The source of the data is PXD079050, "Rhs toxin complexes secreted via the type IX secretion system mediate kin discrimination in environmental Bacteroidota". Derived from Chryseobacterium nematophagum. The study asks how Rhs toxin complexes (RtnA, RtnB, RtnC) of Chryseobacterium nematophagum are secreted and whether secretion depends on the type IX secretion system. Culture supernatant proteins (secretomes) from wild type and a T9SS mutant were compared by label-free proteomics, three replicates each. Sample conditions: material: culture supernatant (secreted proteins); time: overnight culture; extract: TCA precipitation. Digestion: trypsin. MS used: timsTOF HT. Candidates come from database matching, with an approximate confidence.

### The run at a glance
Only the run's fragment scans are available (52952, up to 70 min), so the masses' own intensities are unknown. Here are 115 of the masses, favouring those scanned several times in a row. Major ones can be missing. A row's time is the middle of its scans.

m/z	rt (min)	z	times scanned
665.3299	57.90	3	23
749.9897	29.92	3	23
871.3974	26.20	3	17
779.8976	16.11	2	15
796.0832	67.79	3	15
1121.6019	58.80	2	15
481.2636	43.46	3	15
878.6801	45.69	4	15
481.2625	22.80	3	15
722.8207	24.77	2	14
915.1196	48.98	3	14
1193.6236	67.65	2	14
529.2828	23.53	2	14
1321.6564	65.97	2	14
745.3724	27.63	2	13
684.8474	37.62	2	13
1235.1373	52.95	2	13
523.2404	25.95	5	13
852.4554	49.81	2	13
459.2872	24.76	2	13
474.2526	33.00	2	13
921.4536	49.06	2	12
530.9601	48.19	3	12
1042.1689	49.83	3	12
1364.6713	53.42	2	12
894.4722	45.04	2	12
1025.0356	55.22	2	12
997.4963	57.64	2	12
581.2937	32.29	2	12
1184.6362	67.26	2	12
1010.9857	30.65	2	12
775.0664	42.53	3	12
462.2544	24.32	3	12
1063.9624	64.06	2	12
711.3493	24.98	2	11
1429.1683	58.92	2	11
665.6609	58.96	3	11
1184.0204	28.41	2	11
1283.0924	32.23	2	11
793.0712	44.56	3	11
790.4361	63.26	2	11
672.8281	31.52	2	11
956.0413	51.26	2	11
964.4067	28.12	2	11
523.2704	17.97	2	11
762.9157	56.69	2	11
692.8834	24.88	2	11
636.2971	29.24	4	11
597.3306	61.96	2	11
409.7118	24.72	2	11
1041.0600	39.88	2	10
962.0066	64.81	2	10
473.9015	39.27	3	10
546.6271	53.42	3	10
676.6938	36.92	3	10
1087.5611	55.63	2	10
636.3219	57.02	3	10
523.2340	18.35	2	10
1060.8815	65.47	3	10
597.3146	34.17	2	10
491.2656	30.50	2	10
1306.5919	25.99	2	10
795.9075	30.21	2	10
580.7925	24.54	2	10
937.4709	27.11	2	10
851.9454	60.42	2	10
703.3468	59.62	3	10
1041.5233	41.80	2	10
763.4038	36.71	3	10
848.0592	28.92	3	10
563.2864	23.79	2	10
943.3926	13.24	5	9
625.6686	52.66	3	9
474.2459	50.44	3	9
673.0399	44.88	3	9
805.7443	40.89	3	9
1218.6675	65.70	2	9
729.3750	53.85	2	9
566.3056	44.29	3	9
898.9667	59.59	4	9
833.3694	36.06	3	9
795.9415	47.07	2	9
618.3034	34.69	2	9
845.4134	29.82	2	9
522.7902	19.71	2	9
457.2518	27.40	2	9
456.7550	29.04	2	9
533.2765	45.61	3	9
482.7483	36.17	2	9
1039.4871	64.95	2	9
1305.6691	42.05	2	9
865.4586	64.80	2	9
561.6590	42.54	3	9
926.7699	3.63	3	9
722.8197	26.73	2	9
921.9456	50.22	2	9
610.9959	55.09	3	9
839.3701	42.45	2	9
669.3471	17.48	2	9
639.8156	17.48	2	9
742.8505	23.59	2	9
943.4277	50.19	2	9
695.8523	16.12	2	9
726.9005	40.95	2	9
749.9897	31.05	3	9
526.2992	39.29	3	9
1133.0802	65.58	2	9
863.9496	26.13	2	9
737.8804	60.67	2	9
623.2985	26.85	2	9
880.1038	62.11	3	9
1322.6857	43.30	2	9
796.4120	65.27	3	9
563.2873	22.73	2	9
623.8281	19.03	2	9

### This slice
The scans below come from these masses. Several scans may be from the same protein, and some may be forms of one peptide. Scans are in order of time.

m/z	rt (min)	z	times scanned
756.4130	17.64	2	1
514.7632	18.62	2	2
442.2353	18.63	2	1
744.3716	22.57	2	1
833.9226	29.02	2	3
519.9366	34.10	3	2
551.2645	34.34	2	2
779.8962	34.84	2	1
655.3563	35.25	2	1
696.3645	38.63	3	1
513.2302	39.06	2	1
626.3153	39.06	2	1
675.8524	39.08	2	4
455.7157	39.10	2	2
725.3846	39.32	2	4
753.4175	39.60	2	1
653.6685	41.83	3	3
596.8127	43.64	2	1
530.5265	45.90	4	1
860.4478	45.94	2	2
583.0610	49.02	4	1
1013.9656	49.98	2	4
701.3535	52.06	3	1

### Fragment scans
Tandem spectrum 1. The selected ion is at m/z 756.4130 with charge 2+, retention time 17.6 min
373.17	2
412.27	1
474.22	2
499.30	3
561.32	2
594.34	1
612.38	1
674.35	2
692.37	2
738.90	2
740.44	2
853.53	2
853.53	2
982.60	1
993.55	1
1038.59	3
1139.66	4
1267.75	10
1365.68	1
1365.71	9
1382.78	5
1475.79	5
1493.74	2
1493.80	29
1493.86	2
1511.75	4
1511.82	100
Ions assigned:
ion	m/z
y3+ +HKK	412.27
y4+ +S	499.30
y5+ +L	612.38
y6+ +Q	740.44
y7+ +L	853.53
y10+ +TGQ	1139.66
y11+ +K	1267.75
y12+ +D	1382.78
b3+ +EDK	373.17
b4+ +T	474.22
b12+	1365.71
b12-H2O++	674.35
prec+	1511.82
Candidate sequences:
- EDKTGQLQLSHKK (99%)
From: Small ribosomal subunit protein bS1 (D1631_12990, A0A3M7L991)

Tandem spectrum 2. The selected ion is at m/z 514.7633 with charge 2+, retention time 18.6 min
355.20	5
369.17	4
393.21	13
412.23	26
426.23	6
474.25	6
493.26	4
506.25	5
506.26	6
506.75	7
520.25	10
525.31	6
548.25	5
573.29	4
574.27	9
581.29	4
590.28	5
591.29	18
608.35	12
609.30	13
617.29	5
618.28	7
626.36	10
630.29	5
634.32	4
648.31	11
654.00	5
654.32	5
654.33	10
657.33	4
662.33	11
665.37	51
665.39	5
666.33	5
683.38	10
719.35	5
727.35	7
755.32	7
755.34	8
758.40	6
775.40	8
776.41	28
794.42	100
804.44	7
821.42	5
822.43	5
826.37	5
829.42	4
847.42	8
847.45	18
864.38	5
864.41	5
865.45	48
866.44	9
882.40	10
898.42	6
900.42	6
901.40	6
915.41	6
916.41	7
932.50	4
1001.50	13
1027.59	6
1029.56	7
Ions assigned:
ion	m/z
y4+	412.23
y5+ +I	525.31
y6+ +T[-18.0106]	608.35
y7+ +G	665.37
y8+ +E	794.42
y9+ +A	865.45
b6+	617.29
b9+ +HAG	882.40
y8-H2O+	776.41
y9-H2O+	847.45
b9-H2O+	864.41
prec-NH3++	506.25
Candidate sequences:
- YAEGT[-18.0106]IHAGK (55%)
- YAE[-18.0106]GTIHAGK (30%)
The peaks do not settle the modification site.
From: Small ribosomal subunit protein bS1 (D1631_12990, A0A3M7L991)

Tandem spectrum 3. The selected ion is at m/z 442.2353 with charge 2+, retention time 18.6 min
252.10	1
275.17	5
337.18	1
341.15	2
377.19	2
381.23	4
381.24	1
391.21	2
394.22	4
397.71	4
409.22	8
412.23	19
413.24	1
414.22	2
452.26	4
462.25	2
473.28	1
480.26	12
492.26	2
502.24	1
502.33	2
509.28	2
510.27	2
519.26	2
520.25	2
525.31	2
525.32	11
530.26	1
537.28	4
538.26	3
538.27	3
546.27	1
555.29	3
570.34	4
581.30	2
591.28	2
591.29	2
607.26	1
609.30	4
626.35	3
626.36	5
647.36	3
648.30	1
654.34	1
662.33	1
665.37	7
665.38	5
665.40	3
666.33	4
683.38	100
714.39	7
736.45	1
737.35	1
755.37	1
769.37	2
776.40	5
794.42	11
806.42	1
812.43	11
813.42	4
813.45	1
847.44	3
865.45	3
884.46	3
Ions assigned:
ion	m/z
y3+ +AGK	275.17
y4+ +H	412.23
y5+ +I	525.32
y6+ +T	626.36
y7+ +G	683.38
y8+ +E	812.43
b6+	609.30
b8+ +AG	737.35
y4-H2O+	394.22
y7-H2O+	665.38
y8-H2O+	794.42
y8-H2O++	397.71
b4-H2O+	341.15
b6-H2O+	591.28
b7-H2O+	662.33
a6+	581.30
GTIH internal	409.22
Candidate sequences:
- AEGTIHAGK (99%)
From: Small ribosomal subunit protein bS1 (D1631_12990, A0A3M7L991)

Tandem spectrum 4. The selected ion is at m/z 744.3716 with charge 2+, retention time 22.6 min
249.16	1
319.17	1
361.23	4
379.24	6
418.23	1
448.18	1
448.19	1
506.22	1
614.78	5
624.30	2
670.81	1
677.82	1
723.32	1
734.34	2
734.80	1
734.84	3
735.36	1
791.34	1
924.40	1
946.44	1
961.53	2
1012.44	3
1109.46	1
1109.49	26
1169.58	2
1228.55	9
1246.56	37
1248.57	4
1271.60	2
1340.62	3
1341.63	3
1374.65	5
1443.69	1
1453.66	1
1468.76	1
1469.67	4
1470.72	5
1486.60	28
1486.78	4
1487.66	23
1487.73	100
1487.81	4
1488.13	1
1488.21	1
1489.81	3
Ions assigned:
ion	m/z
y4+	418.23
y9+	1012.44
y10+ +P	1109.49
y11+ +H	1246.56
y12+ +K	1374.65
b3+ +IKH	379.24
b10+	1169.58
b12+ +GD	1341.63
y11-H2O+	1228.55
y11-H2O++	614.78
b3-H2O+	361.23
prec-H2O++	735.36
prec+	1487.73
Candidate sequences:
- IKHPSEFC[+57.0215]AVGDK (99%)
From: Small ribosomal subunit protein bS1 (D1631_12990, A0A3M7L991)

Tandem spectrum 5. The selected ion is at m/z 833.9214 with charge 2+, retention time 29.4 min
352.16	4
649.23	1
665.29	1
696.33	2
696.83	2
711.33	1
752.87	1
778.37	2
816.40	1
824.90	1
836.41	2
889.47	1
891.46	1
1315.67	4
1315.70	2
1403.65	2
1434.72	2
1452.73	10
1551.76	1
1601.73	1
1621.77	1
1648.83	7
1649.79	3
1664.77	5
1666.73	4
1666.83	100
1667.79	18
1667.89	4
Ions assigned:
ion	m/z
y8+	889.47
y12+	1315.67
y13+ +H	1452.73
b3+ +VN[+0.9840]H	352.16
b6+ +PSE	665.29
b7+ +I	778.37
b8+ +L	891.46
b13++	711.33
y13-H2O+	1434.72
b13-H2O+	1403.65
prec-H2O++	824.90
prec+	1666.83
Candidate sequences:
- VN[+0.9840]HPSEILEDGQTVK (90%)
From: Small ribosomal subunit protein bS1 (D1631_12990, A0A3M7L991)

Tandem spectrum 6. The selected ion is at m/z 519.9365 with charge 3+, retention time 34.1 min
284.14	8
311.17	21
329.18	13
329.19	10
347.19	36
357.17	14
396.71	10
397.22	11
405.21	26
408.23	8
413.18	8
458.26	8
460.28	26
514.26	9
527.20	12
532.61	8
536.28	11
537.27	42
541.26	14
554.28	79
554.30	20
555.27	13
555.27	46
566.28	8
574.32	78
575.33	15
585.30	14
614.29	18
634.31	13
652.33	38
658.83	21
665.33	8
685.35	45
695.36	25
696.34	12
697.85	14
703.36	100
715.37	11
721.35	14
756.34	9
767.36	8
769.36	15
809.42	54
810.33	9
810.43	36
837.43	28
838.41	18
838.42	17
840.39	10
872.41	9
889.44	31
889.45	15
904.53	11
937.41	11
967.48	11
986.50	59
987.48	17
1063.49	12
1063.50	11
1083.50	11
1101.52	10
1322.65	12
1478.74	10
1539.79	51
Ions assigned:
ion	m/z
y3+ +EAK	347.19
y4+ +I	460.28
y5+ +N	574.32
y6+ +E	703.36
y7+ +W	889.44
y8+ +P	986.50
y9+ +D	1101.52
y11++ +SK	658.83
y12++ +L	715.37
b3+ +QLS	329.18
y6-H2O+	685.35
y7-NH3+	872.41
y9-H2O+	1083.50
b3-H2O+	311.17
b5-H2O+	554.30
b5-NH3+	555.27
b6-NH3+	652.33
b7-H2O+	837.43
b7-NH3+	838.41
b9-NH3++	541.26
b11-H2O+	1322.65
prec-NH3+++	514.26
PW internal	284.14
PWE internal	413.18
PWENIE internal	769.36
Candidate sequences:
- QLSKDPWENIEAK (99%)
From: Small ribosomal subunit protein bS1 (D1631_12990, A0A3M7L991)

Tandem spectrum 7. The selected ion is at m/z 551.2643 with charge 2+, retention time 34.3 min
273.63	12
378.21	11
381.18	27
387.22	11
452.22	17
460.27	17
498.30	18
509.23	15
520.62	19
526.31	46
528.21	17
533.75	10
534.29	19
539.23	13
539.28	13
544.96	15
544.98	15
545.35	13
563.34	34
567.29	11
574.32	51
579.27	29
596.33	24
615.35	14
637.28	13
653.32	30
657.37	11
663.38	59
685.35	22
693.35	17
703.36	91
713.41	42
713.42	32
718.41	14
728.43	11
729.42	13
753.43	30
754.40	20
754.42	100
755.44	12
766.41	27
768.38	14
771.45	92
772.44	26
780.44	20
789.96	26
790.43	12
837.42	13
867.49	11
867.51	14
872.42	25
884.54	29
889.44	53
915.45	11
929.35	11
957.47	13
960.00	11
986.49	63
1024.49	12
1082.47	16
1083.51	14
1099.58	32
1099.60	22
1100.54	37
Compared with scan 6, this peptide measures about 456.27 Da lighter. Recurring here: that scan's y4+, y5+, y6+, y7+ and y8+.
Ions assigned:
ion	m/z
y4+	460.27
y5+ +N	574.32
y6+ +E	703.36
y7+ +W	889.44
y8+ +P	986.49
b4+	528.21
y6-H2O+	685.35
y7-NH3+	872.42
Candidate sequences:
- DPWENIEAK (99%)
From: Small ribosomal subunit protein bS1 (D1631_12990, A0A3M7L991)

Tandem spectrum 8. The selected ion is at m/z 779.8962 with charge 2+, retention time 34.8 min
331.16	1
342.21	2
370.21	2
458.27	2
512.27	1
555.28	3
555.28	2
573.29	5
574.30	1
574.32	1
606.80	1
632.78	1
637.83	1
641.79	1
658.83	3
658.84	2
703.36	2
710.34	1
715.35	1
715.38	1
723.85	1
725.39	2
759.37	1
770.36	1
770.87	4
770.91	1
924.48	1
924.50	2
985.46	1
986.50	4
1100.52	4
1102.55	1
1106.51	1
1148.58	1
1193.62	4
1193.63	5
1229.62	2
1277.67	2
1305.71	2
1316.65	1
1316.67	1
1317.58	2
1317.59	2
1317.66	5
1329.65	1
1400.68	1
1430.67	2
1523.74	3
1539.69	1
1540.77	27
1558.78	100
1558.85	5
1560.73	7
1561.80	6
Compared with scan 6, the neutral mass is about 0.99 Da heavier. Shared peaks include scan 6's y5+, y6+, y8+, y11++ and y12++.
Ions assigned:
ion	m/z
y5+	574.32
y6+ +E	703.36
y8+ +PW	986.50
y10+ +KD	1229.62
y11+ +S	1316.65
y11++	658.83
y12++ +L	715.38
b4+	458.27
b5+ +D	573.29
b8+ +PWE	985.46
b10++ +NI	606.80
b5-H2O+	555.28
prec+	1558.78
Candidate sequences:
- Q[+0.9840]LSKDPWENIEAK (90%)
From: Small ribosomal subunit protein bS1 (D1631_12990, A0A3M7L991)

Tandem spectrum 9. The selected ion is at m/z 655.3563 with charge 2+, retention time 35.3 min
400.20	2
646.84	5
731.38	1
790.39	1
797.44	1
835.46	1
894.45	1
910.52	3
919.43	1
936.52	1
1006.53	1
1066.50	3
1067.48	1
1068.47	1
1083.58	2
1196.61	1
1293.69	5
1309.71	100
Ions assigned:
ion	m/z
y6+	797.44
y7+ +I	910.52
b3+ +RQD	400.20
b6+ +IAF	731.38
b7+ +Y	894.45
prec-NH3++	646.84
prec+	1309.71
Candidate sequences:
- RQDIAFYLQR (90%)
From: Glyoxalase (D1631_10430, A0A3M7TH68)

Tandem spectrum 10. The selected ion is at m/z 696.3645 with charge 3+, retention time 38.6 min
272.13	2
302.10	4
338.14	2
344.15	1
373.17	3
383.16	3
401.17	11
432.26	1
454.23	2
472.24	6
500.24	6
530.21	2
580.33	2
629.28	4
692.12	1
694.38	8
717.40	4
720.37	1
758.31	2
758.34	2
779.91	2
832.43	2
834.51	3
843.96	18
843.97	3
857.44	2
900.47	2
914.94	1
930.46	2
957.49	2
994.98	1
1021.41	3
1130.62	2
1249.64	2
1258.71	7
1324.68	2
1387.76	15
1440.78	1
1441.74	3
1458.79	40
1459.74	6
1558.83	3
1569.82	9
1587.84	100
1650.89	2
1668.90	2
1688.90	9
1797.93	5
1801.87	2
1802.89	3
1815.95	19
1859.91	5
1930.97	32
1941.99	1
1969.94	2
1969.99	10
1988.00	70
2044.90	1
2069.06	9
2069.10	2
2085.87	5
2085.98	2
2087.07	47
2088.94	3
Ions assigned:
ion	m/z
y3+ +ERK	432.26
y5+ +RE	717.40
y6+ +D	832.43
y9++ +LTL	580.33
y10+ +V	1258.71
y11+ +E	1387.76
y11++	694.38
y12+ +A	1458.79
y13+ +E	1587.84
y14++ +V	843.96
y15+ +E	1815.95
y16+ +D	1930.97
y17+ +G	1988.00
b3+ +VGD	272.13
b4+ +E	401.17
b5+ +V	500.24
b6+ +E	629.28
y12-H2O+	1440.78
y13-H2O+	1569.82
y14-H2O+	1668.90
y15-H2O+	1797.93
y17-H2O+	1969.99
b4-H2O+	383.16
a4+	373.17
a5+	472.24
prec+	2087.07
GDE internal	302.10
DEV internal	344.15
Candidate sequences:
- VGDEVEAEVLTLDREERK (99%)
From: Small ribosomal subunit protein bS1 (D1631_12990, A0A3M7L991)

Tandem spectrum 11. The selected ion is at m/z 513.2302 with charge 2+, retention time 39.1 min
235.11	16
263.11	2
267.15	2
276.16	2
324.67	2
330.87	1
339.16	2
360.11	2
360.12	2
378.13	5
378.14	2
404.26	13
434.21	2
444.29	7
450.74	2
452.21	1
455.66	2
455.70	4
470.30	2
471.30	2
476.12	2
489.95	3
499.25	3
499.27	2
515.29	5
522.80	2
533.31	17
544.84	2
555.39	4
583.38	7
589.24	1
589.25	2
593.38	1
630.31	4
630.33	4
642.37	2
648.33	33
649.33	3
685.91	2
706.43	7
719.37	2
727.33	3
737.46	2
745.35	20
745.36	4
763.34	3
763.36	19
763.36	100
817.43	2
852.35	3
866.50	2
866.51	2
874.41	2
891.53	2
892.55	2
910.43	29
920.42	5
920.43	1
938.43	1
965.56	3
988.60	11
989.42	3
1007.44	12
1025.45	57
Ions assigned:
ion	m/z
y2+ +TR	276.16
y3+ +K	404.26
y4+ +E	533.31
y4++	267.15
y5+ +D	648.33
y5++	324.67
y6+ +D	763.36
y7+ +F	910.43
b2+ +DF	263.11
b3+ +D	378.13
y4-H2O+	515.29
y5-H2O+	630.33
y6-H2O+	745.35
b3-H2O+	360.12
a2+	235.11
prec+	1025.45
Candidate sequences:
- DFDDEKTR (99%)
From: Small ribosomal subunit protein bS1 (D1631_12990, A0A3M7L991)

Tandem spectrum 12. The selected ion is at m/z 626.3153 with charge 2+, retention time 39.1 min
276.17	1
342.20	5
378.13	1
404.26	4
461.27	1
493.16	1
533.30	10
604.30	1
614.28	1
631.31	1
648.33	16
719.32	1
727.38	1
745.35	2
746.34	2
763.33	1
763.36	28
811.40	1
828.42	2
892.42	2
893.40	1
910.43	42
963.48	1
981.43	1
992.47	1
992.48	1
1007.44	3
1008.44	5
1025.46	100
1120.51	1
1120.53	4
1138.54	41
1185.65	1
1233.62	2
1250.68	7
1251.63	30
Against scan 11, the neutral mass is about 226.17 Da heavier. Shared peaks include scan 11's y2+, y3+, y4+, y5+, y6+ and y7+. Shifted by that mass: that scan's b3+ to 604.30 (b5+ here).
Ions assigned:
ion	m/z
y2+ +TR	276.17
y3+ +K	404.26
y4+ +E	533.30
y5+ +D	648.33
y6+ +D	763.36
y7+ +F	910.43
y8+ +D	1025.46
y9+ +L	1138.54
b3+ +ILD	342.20
b5+ +FD	604.30
b6+ +D	719.32
y5-NH3+	631.31
y6-H2O+	745.35
y6-NH3+	746.34
y7-H2O+	892.42
y7-NH3+	893.40
y8-H2O+	1007.44
y8-NH3+	1008.44
y9-H2O+	1120.53
prec+	1251.63
DFD internal	378.13
DFDD internal	493.16
Candidate sequences:
- ILDFDDEKTR (99%)
From: Small ribosomal subunit protein bS1 (D1631_12990, A0A3M7L991)

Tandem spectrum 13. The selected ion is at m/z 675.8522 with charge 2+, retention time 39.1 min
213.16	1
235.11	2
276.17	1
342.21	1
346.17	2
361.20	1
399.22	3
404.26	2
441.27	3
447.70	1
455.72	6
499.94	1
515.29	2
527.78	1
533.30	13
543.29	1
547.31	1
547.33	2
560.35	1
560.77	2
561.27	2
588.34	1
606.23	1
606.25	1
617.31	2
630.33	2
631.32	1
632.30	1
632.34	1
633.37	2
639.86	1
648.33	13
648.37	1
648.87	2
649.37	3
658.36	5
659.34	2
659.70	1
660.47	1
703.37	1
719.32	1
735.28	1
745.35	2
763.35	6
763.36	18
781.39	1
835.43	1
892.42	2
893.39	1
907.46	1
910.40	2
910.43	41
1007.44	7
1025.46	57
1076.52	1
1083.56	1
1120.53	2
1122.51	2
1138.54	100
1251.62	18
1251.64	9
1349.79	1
Against scan 12, this peptide measures about 99.07 Da heavier. Recurring here: that scan's y2+, y3+, y4+, y5+, y6+, y7+, y8+ and y9+. Moved by the same mass: scan 12's b3+ to 441.27 (b4+ here), b5+ to 703.37 (b6+ here).
Ions assigned:
ion	m/z
y2+ +TR	276.17
y3+ +K	404.26
y4+ +E	533.30
y5+ +D	648.33
y6+ +D	763.36
y7+ +F	910.43
y7++	455.72
y8+ +D	1025.46
y9+ +L	1138.54
y10+ +I	1251.62
b4+	441.27
b5+ +F	588.34
b6+ +D	703.37
y4-H2O+	515.29
y6-H2O+	745.35
y7-H2O+	892.42
y7-NH3+	893.39
y8-H2O+	1007.44
y9-H2O+	1120.53
y9-H2O++	560.77
y10-H2O++	617.31
a5+	560.35
ILD internal	342.21
y9-H2O++ 13C	561.27
Candidate sequences:
- VILDFDDEKTR (99%)
From: Small ribosomal subunit protein bS1 (D1631_12990, A0A3M7L991)

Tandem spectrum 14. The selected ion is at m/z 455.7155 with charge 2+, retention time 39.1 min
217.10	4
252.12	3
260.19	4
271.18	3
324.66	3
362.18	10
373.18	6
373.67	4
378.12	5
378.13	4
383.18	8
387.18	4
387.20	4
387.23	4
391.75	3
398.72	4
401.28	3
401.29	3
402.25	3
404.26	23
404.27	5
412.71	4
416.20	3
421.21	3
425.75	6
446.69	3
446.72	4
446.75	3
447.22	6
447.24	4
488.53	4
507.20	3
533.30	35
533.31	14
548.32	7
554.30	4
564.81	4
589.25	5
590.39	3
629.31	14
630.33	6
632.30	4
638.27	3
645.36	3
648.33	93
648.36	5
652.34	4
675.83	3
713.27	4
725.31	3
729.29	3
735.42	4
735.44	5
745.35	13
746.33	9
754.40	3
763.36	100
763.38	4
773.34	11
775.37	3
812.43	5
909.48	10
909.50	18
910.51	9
Relative to scan 11, the neutral mass is about 115.03 Da lighter. Shared peaks include scan 11's y3+, y4+, y5+, y5++ and y6+.
Ions assigned:
ion	m/z
y3+ +KTR	404.26
y4+ +E	533.30
y5+ +D	648.33
y5++	324.66
y6+ +D	763.36
b3+ +FDD	378.13
y3-NH3+	387.23
y5-H2O+	630.33
y6-H2O+	745.35
y6-NH3+	746.33
y6-H2O++	373.18
y6-NH3++	373.67
prec-H2O++	446.72
Candidate sequences:
- FDDEKTR (95%)
From: Small ribosomal subunit protein bS1 (D1631_12990, A0A3M7L991)

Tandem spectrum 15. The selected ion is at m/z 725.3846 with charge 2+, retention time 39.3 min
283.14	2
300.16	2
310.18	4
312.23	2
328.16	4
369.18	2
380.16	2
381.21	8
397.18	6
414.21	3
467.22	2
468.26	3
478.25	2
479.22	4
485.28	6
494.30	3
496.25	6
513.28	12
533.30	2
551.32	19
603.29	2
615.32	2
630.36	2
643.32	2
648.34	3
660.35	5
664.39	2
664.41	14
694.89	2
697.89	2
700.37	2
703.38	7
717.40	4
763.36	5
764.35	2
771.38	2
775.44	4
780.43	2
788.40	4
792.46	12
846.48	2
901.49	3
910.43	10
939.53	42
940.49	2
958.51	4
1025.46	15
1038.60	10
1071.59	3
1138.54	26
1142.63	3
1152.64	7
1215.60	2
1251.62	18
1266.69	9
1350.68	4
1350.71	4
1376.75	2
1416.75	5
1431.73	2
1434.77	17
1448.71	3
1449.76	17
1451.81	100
Compared with scan 13, the neutral mass is about 99.06 Da heavier. The peaks in common include scan 13's y4+, y5+, y6+, y7+, y8+, y9+ and y10+.
Ions assigned:
ion	m/z
y4+	533.30
y5+ +D	648.34
y6+ +D	763.36
y7+ +F	910.43
y8+ +D	1025.46
y9+ +L	1138.54
y10+ +I	1251.62
y11+ +V	1350.68
b3+ +VVI	312.23
prec+	1449.76
Candidate sequences:
- VVILDFDDEKTR (99%)
From: Small ribosomal subunit protein bS1 (D1631_12990, A0A3M7L991)

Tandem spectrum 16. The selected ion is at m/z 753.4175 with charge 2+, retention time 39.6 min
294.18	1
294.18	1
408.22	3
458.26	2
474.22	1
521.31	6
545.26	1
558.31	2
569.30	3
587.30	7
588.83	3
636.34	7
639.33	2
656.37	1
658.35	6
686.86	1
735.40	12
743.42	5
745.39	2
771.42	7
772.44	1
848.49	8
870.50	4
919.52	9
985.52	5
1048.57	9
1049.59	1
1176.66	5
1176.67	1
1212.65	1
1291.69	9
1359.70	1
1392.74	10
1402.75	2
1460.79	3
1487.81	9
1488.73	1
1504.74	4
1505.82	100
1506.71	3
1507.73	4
Ions assigned:
ion	m/z
y2+ +FK	294.18
y3+ +N	408.22
y4+ +I	521.31
y5+ +D	636.34
y6+ +V	735.40
y7+ +I	848.49
y8+ +A	919.52
y9+ +E	1048.57
y10+ +K	1176.67
y10++	588.83
y11+ +D	1291.69
y12+ +T	1392.74
b4+	458.26
b5+ +E	587.30
b6+ +A	658.35
b7+ +I	771.42
b8+ +V	870.50
b9+ +D	985.52
b11+ +IN	1212.65
b12+ +F	1359.70
b5-H2O+	569.30
prec+	1505.82
TDKE internal	474.22
Candidate sequences:
- LTDKEAIVDINFK (99%)
From: Small ribosomal subunit protein bS1 (D1631_12990, A0A3M7L991)

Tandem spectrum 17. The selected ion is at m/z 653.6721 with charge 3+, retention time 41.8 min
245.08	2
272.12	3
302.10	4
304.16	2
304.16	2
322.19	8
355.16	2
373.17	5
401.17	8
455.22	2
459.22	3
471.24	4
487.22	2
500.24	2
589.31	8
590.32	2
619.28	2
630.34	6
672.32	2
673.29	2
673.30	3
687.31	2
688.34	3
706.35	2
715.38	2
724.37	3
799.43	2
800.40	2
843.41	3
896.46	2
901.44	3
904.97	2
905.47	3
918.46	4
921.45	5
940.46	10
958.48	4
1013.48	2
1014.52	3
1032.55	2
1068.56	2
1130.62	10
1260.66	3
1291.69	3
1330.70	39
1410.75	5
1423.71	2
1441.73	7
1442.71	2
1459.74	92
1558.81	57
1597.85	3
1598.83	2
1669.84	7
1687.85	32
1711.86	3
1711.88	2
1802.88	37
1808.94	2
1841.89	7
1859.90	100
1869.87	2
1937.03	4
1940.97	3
Against scan 10, this peptide measures about 128.08 Da lighter. Shared peaks include that scan's b3+, b4+ and b5+. Shifted by that mass, divided by the ion's charge: scan 10's y10+ to 1130.62 (y9+ here), y11++ to 630.34 (y10++ here), y12+ to 1330.70 (y11+ here), y13+ to 1459.74 (y12+ here), y15+ to 1687.85 (y14+ here).
Ions assigned:
ion	m/z
y2+ +ER	304.16
y4+ +RE	589.31
y7+ +TLD	918.46
y9+ +VL	1130.62
y10++ +E	630.34
y11+ +A	1330.70
y12+ +E	1459.74
y13+ +V	1558.81
y14+ +E	1687.85
y15+ +D	1802.88
y16+ +G	1859.90
b3+ +VGD	272.12
b4+ +E	401.17
b5+ +V	500.24
y5-NH3+	687.31
y6-NH3+	800.40
y7-NH3+	901.44
y8-NH3+	1014.52
y12-H2O+	1441.73
y12-NH3+	1442.71
y14-H2O+	1669.84
y16-H2O+	1841.89
y16-H2O++	921.45
a4+	373.17
DE internal	245.08
GDE internal	302.10
Candidate sequences:
- VGDEVEAEVLTLDREER (90%)
From: Small ribosomal subunit protein bS1 (D1631_12990, A0A3M7L991)

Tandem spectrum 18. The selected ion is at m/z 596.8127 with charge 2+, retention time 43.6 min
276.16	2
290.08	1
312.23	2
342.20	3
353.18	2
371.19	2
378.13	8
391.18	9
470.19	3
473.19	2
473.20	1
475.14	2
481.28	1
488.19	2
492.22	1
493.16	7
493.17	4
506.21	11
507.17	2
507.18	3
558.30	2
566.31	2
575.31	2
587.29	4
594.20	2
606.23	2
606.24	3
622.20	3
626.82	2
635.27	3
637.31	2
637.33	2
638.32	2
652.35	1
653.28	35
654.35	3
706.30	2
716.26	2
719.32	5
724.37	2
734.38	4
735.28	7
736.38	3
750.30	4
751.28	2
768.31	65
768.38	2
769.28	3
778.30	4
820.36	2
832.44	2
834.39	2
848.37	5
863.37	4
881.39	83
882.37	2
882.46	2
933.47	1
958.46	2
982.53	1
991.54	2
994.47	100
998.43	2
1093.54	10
Relative to scan 15, the neutral mass is about 257.14 Da lighter. Recurring here: that scan's b3+. Moved by the same mass: scan 15's y4+ to 276.16 (y2+ here), y5+ to 391.18 (y3+ here), y6+ to 506.21 (y4+ here), y7+ to 653.28 (y5+ here), y8+ to 768.31 (y6+ here).
Ions assigned:
ion	m/z
y2+ +EK	276.16
y3+ +D	391.18
y4+ +D	506.21
y5+ +F	653.28
y6+ +D	768.31
y7+ +L	881.39
y8+ +I	994.47
y9+ +V	1093.54
b3+ +VVI	312.23
y5-H2O+	635.27
y6-H2O+	750.30
y6-NH3+	751.28
y7-H2O+	863.37
ILD internal	342.20
DFD internal	378.13
DFDD internal	493.16
FDDE internal	507.17
Candidate sequences:
- VVILDFDDEK (99%)
From: Small ribosomal subunit protein bS1 (D1631_12990, A0A3M7L991)

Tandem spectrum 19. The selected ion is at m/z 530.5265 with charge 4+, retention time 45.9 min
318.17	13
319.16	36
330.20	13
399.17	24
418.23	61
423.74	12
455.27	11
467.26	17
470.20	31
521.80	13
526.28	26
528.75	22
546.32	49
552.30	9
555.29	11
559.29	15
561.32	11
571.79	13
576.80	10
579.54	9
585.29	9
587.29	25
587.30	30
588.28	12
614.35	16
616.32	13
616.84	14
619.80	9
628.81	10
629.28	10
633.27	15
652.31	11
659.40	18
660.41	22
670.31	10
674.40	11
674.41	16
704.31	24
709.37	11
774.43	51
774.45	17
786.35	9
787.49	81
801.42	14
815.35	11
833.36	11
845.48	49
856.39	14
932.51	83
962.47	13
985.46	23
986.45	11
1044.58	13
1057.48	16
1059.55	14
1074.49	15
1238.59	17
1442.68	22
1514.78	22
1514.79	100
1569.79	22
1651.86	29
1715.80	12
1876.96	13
Ions assigned:
ion	m/z
y3+ +GDK	319.16
y4+ +V	418.23
y5+ +K	546.32
y6+ +L	659.40
y7+ +D	774.43
y8+ +A	845.48
y9+ +S	932.51
y12++ +DAL	616.32
y13++ +W	709.37
y14+ +P	1514.78
y15+ +H	1651.86
b9+	1074.49
b5-H2O+	587.29
b5-NH3+	588.28
b8-H2O+	985.46
b8-NH3+	986.45
b9-NH3+	1057.48
b9-H2O++	528.75
b10-H2O++	585.29
b11-H2O++	628.81
b13-H2O+	1442.68
prec-NH3++++	526.28
PWD internal	399.17
PWDA internal	470.20
PHPWD internal	633.27
PWDALS internal	670.31
PHPWDA internal	704.31
Candidate sequences:
- QLEPHPWDALSADLKVGDK (99%)
From: Small ribosomal subunit protein bS1 (D1631_12990, A0A3M7L991)

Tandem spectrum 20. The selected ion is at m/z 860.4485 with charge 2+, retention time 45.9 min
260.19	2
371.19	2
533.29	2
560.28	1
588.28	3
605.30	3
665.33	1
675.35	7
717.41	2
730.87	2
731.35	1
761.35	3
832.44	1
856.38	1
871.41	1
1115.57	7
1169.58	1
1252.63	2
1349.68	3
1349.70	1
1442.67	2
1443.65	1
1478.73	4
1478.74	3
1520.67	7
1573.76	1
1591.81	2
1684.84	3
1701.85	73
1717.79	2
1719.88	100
Ions assigned:
ion	m/z
y2+ +LK	260.19
y5+ +SAD	533.29
y7+ +AL	717.41
y8+ +D	832.44
y10+ +PW	1115.57
y11+ +H	1252.63
y12+ +P	1349.68
y12++	675.35
y13+ +E	1478.73
y14+ +L	1591.81
b3+ +QLE	371.19
b5+ +PH	605.30
b14+	1573.76
y13-H2O++	730.87
y13-NH3++	731.35
b5-NH3+	588.28
b7-NH3+	871.41
b10-H2O+	1169.58
b13-H2O+	1442.67
b13-NH3+	1443.65
prec+	1719.88
Candidate sequences:
- QLEPHPWDALSADLK (99%)
From: Small ribosomal subunit protein bS1 (D1631_12990, A0A3M7L991)

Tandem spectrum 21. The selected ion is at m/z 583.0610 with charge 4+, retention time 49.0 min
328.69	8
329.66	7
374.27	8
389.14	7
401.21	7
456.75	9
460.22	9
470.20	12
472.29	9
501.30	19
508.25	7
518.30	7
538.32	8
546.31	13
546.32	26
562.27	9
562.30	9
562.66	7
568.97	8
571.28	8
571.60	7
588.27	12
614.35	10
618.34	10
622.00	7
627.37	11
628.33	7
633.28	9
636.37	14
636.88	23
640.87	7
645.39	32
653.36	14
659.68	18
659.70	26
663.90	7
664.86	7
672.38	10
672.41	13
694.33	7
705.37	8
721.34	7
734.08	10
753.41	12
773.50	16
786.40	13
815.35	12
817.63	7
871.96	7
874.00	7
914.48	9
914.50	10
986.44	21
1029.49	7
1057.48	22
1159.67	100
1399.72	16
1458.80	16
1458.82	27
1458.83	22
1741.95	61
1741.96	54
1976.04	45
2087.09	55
Ions assigned:
ion	m/z
y3+ +KVK	374.27
y5+ +GD	546.32
y6+ +V	645.39
y7+ +K	773.50
y9++ +DL	501.30
y11+ +SA	1159.67
y12++ +L	636.88
y14+ +DA	1458.82
y16+ +PW	1741.95
y18+ +PH	1976.04
b5+	588.27
b8+ +PWD	986.44
b9+ +A	1057.48
y19-H2O+	2087.09
PWDA internal	470.20
PHPWD internal	633.28
Candidate sequences:
- [-17.0265]-QLEPHPWDALSADLKVGDKVK (99%)
From: Small ribosomal subunit protein bS1 (D1631_12990, A0A3M7L991)

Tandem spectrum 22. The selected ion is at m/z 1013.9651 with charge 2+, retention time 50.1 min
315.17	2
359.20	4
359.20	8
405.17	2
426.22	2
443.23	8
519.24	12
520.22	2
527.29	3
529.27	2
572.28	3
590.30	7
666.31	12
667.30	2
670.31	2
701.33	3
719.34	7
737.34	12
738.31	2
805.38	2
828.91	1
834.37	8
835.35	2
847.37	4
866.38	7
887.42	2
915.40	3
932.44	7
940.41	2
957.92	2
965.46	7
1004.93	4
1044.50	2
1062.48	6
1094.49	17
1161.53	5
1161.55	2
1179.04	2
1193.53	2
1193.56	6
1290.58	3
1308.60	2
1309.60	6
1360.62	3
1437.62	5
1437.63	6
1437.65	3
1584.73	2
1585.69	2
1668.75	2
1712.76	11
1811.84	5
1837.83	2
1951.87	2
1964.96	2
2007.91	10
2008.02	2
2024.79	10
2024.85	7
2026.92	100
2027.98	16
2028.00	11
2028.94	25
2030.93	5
Ions assigned:
ion	m/z
y3+ +PSR	359.20
y4+ +C[+57.0215]	519.24
y5+ +F	666.31
y6+ +A	737.34
y7+ +E	866.38
y8+ +V	965.46
y9+ +E	1094.49
y10+ +V	1193.56
y11+ +D	1308.60
y12+ +E	1437.63
y13+ +F	1584.73
y14+ +Q	1712.76
y15+ +V	1811.84
b4+	315.17
b5+ +Q	443.23
b6+ +F	590.30
b7+ +E	719.34
b8+ +D	834.37
b10+ +VE	1062.48
b11+ +V	1161.55
b12+ +E	1290.58
b15+ +AFC[+57.0215]	1668.75
y17-H2O+	1951.87
b6-H2O+	572.28
b7-H2O+	701.33
b9-H2O+	915.40
prec+	2026.92
Candidate sequences:
- GASVQFEDVEVEAFC[+57.0215]PSR (99%)
From: Small ribosomal subunit protein bS1 (D1631_12990, A0A3M7L991)

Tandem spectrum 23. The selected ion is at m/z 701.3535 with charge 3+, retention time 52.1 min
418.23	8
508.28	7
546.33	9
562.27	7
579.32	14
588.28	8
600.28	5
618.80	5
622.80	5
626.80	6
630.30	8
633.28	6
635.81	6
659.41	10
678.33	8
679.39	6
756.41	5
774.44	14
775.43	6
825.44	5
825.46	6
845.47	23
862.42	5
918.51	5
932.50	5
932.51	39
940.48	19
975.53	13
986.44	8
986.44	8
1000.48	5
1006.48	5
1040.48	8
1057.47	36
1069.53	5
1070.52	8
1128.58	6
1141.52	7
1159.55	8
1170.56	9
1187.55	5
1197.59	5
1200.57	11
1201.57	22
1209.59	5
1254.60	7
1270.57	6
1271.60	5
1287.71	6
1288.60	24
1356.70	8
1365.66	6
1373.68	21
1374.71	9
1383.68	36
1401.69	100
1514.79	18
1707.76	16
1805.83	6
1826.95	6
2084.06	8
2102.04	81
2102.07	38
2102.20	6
Against scan 19, this peptide measures about 17.04 Da lighter. Shared peaks include scan 19's y4+, y5+, y6+, y7+, y8+, y9+ and y14+. Moved by the same mass: scan 19's b9+ to 1057.47.
Ions assigned:
ion	m/z
y4+	418.23
y5+ +K	546.33
y6+ +L	659.41
y7+ +D	774.44
y8+ +A	845.47
y9+ +S	932.51
y14+	1514.79
b5+	588.28
b8+ +PWD	986.44
b9+ +A	1057.47
b10+ +L	1170.56
prec+	2102.07
PHPWD internal	633.28
Candidate sequences:
- [-17.0265]-QLEPHPWDALSADLKVGDK (99%)
From: Small ribosomal subunit protein bS1 (D1631_12990, A0A3M7L991)

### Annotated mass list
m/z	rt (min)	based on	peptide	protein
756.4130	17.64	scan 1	EDKTGQLQLSHKK	Small ribosomal subunit protein bS1 (A0A3M7L991)
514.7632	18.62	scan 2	YAEGT[-18.0106]IHAGK (site uncertain)	Small ribosomal subunit protein bS1 (A0A3M7L991)
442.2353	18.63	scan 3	AEGTIHAGK	Small ribosomal subunit protein bS1 (A0A3M7L991)
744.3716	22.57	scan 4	IKHPSEFC[+57.0215]AVGDK	Small ribosomal subunit protein bS1 (A0A3M7L991)
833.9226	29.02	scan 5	VN[+0.9840]HPSEILEDGQTVK	Small ribosomal subunit protein bS1 (A0A3M7L991)
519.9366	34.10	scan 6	QLSKDPWENIEAK	Small ribosomal subunit protein bS1 (A0A3M7L991)
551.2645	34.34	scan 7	DPWENIEAK	Small ribosomal subunit protein bS1 (A0A3M7L991)
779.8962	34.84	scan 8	Q[+0.9840]LSKDPWENIEAK	Small ribosomal subunit protein bS1 (A0A3M7L991)
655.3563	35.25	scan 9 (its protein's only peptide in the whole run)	RQDIAFYLQR	Glyoxalase (A0A3M7TH68) (rests on one peptide)
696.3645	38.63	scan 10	VGDEVEAEVLTLDREERK	Small ribosomal subunit protein bS1 (A0A3M7L991)
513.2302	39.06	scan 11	DFDDEKTR	Small ribosomal subunit protein bS1 (A0A3M7L991)
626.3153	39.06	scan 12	ILDFDDEKTR	Small ribosomal subunit protein bS1 (A0A3M7L991)
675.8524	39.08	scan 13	VILDFDDEKTR	Small ribosomal subunit protein bS1 (A0A3M7L991)
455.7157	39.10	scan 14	FDDEKTR	Small ribosomal subunit protein bS1 (A0A3M7L991)
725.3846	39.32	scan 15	VVILDFDDEKTR	Small ribosomal subunit protein bS1 (A0A3M7L991)
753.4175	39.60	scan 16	LTDKEAIVDINFK	Small ribosomal subunit protein bS1 (A0A3M7L991)
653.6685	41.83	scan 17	VGDEVEAEVLTLDREER	Small ribosomal subunit protein bS1 (A0A3M7L991)
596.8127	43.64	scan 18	VVILDFDDEK	Small ribosomal subunit protein bS1 (A0A3M7L991)
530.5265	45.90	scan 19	QLEPHPWDALSADLKVGDK	Small ribosomal subunit protein bS1 (A0A3M7L991)
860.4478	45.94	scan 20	QLEPHPWDALSADLK	Small ribosomal subunit protein bS1 (A0A3M7L991)
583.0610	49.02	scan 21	[-17.0265]-QLEPHPWDALSADLKVGDKVK	Small ribosomal subunit protein bS1 (A0A3M7L991)
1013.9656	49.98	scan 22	GASVQFEDVEVEAFC[+57.0215]PSR	Small ribosomal subunit protein bS1 (A0A3M7L991)
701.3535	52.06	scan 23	[-17.0265]-QLEPHPWDALSADLKVGDK	Small ribosomal subunit protein bS1 (A0A3M7L991)

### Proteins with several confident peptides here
- Scans 1, 2, 3, 4, 5, 6, 7, 8, 10, 11, 12, 13, 14, 15, 16, 17, 18, 19, 20, 21, 22 and 23: 20 peptides of Small ribosomal subunit protein bS1 (D1631_12990, A0A3M7L991). These scans cover residues 65-77, 107-119, 259-285, 292-312, 355-372, 379-391, 433-445, 479-488 and 496-513 of its 595 residues.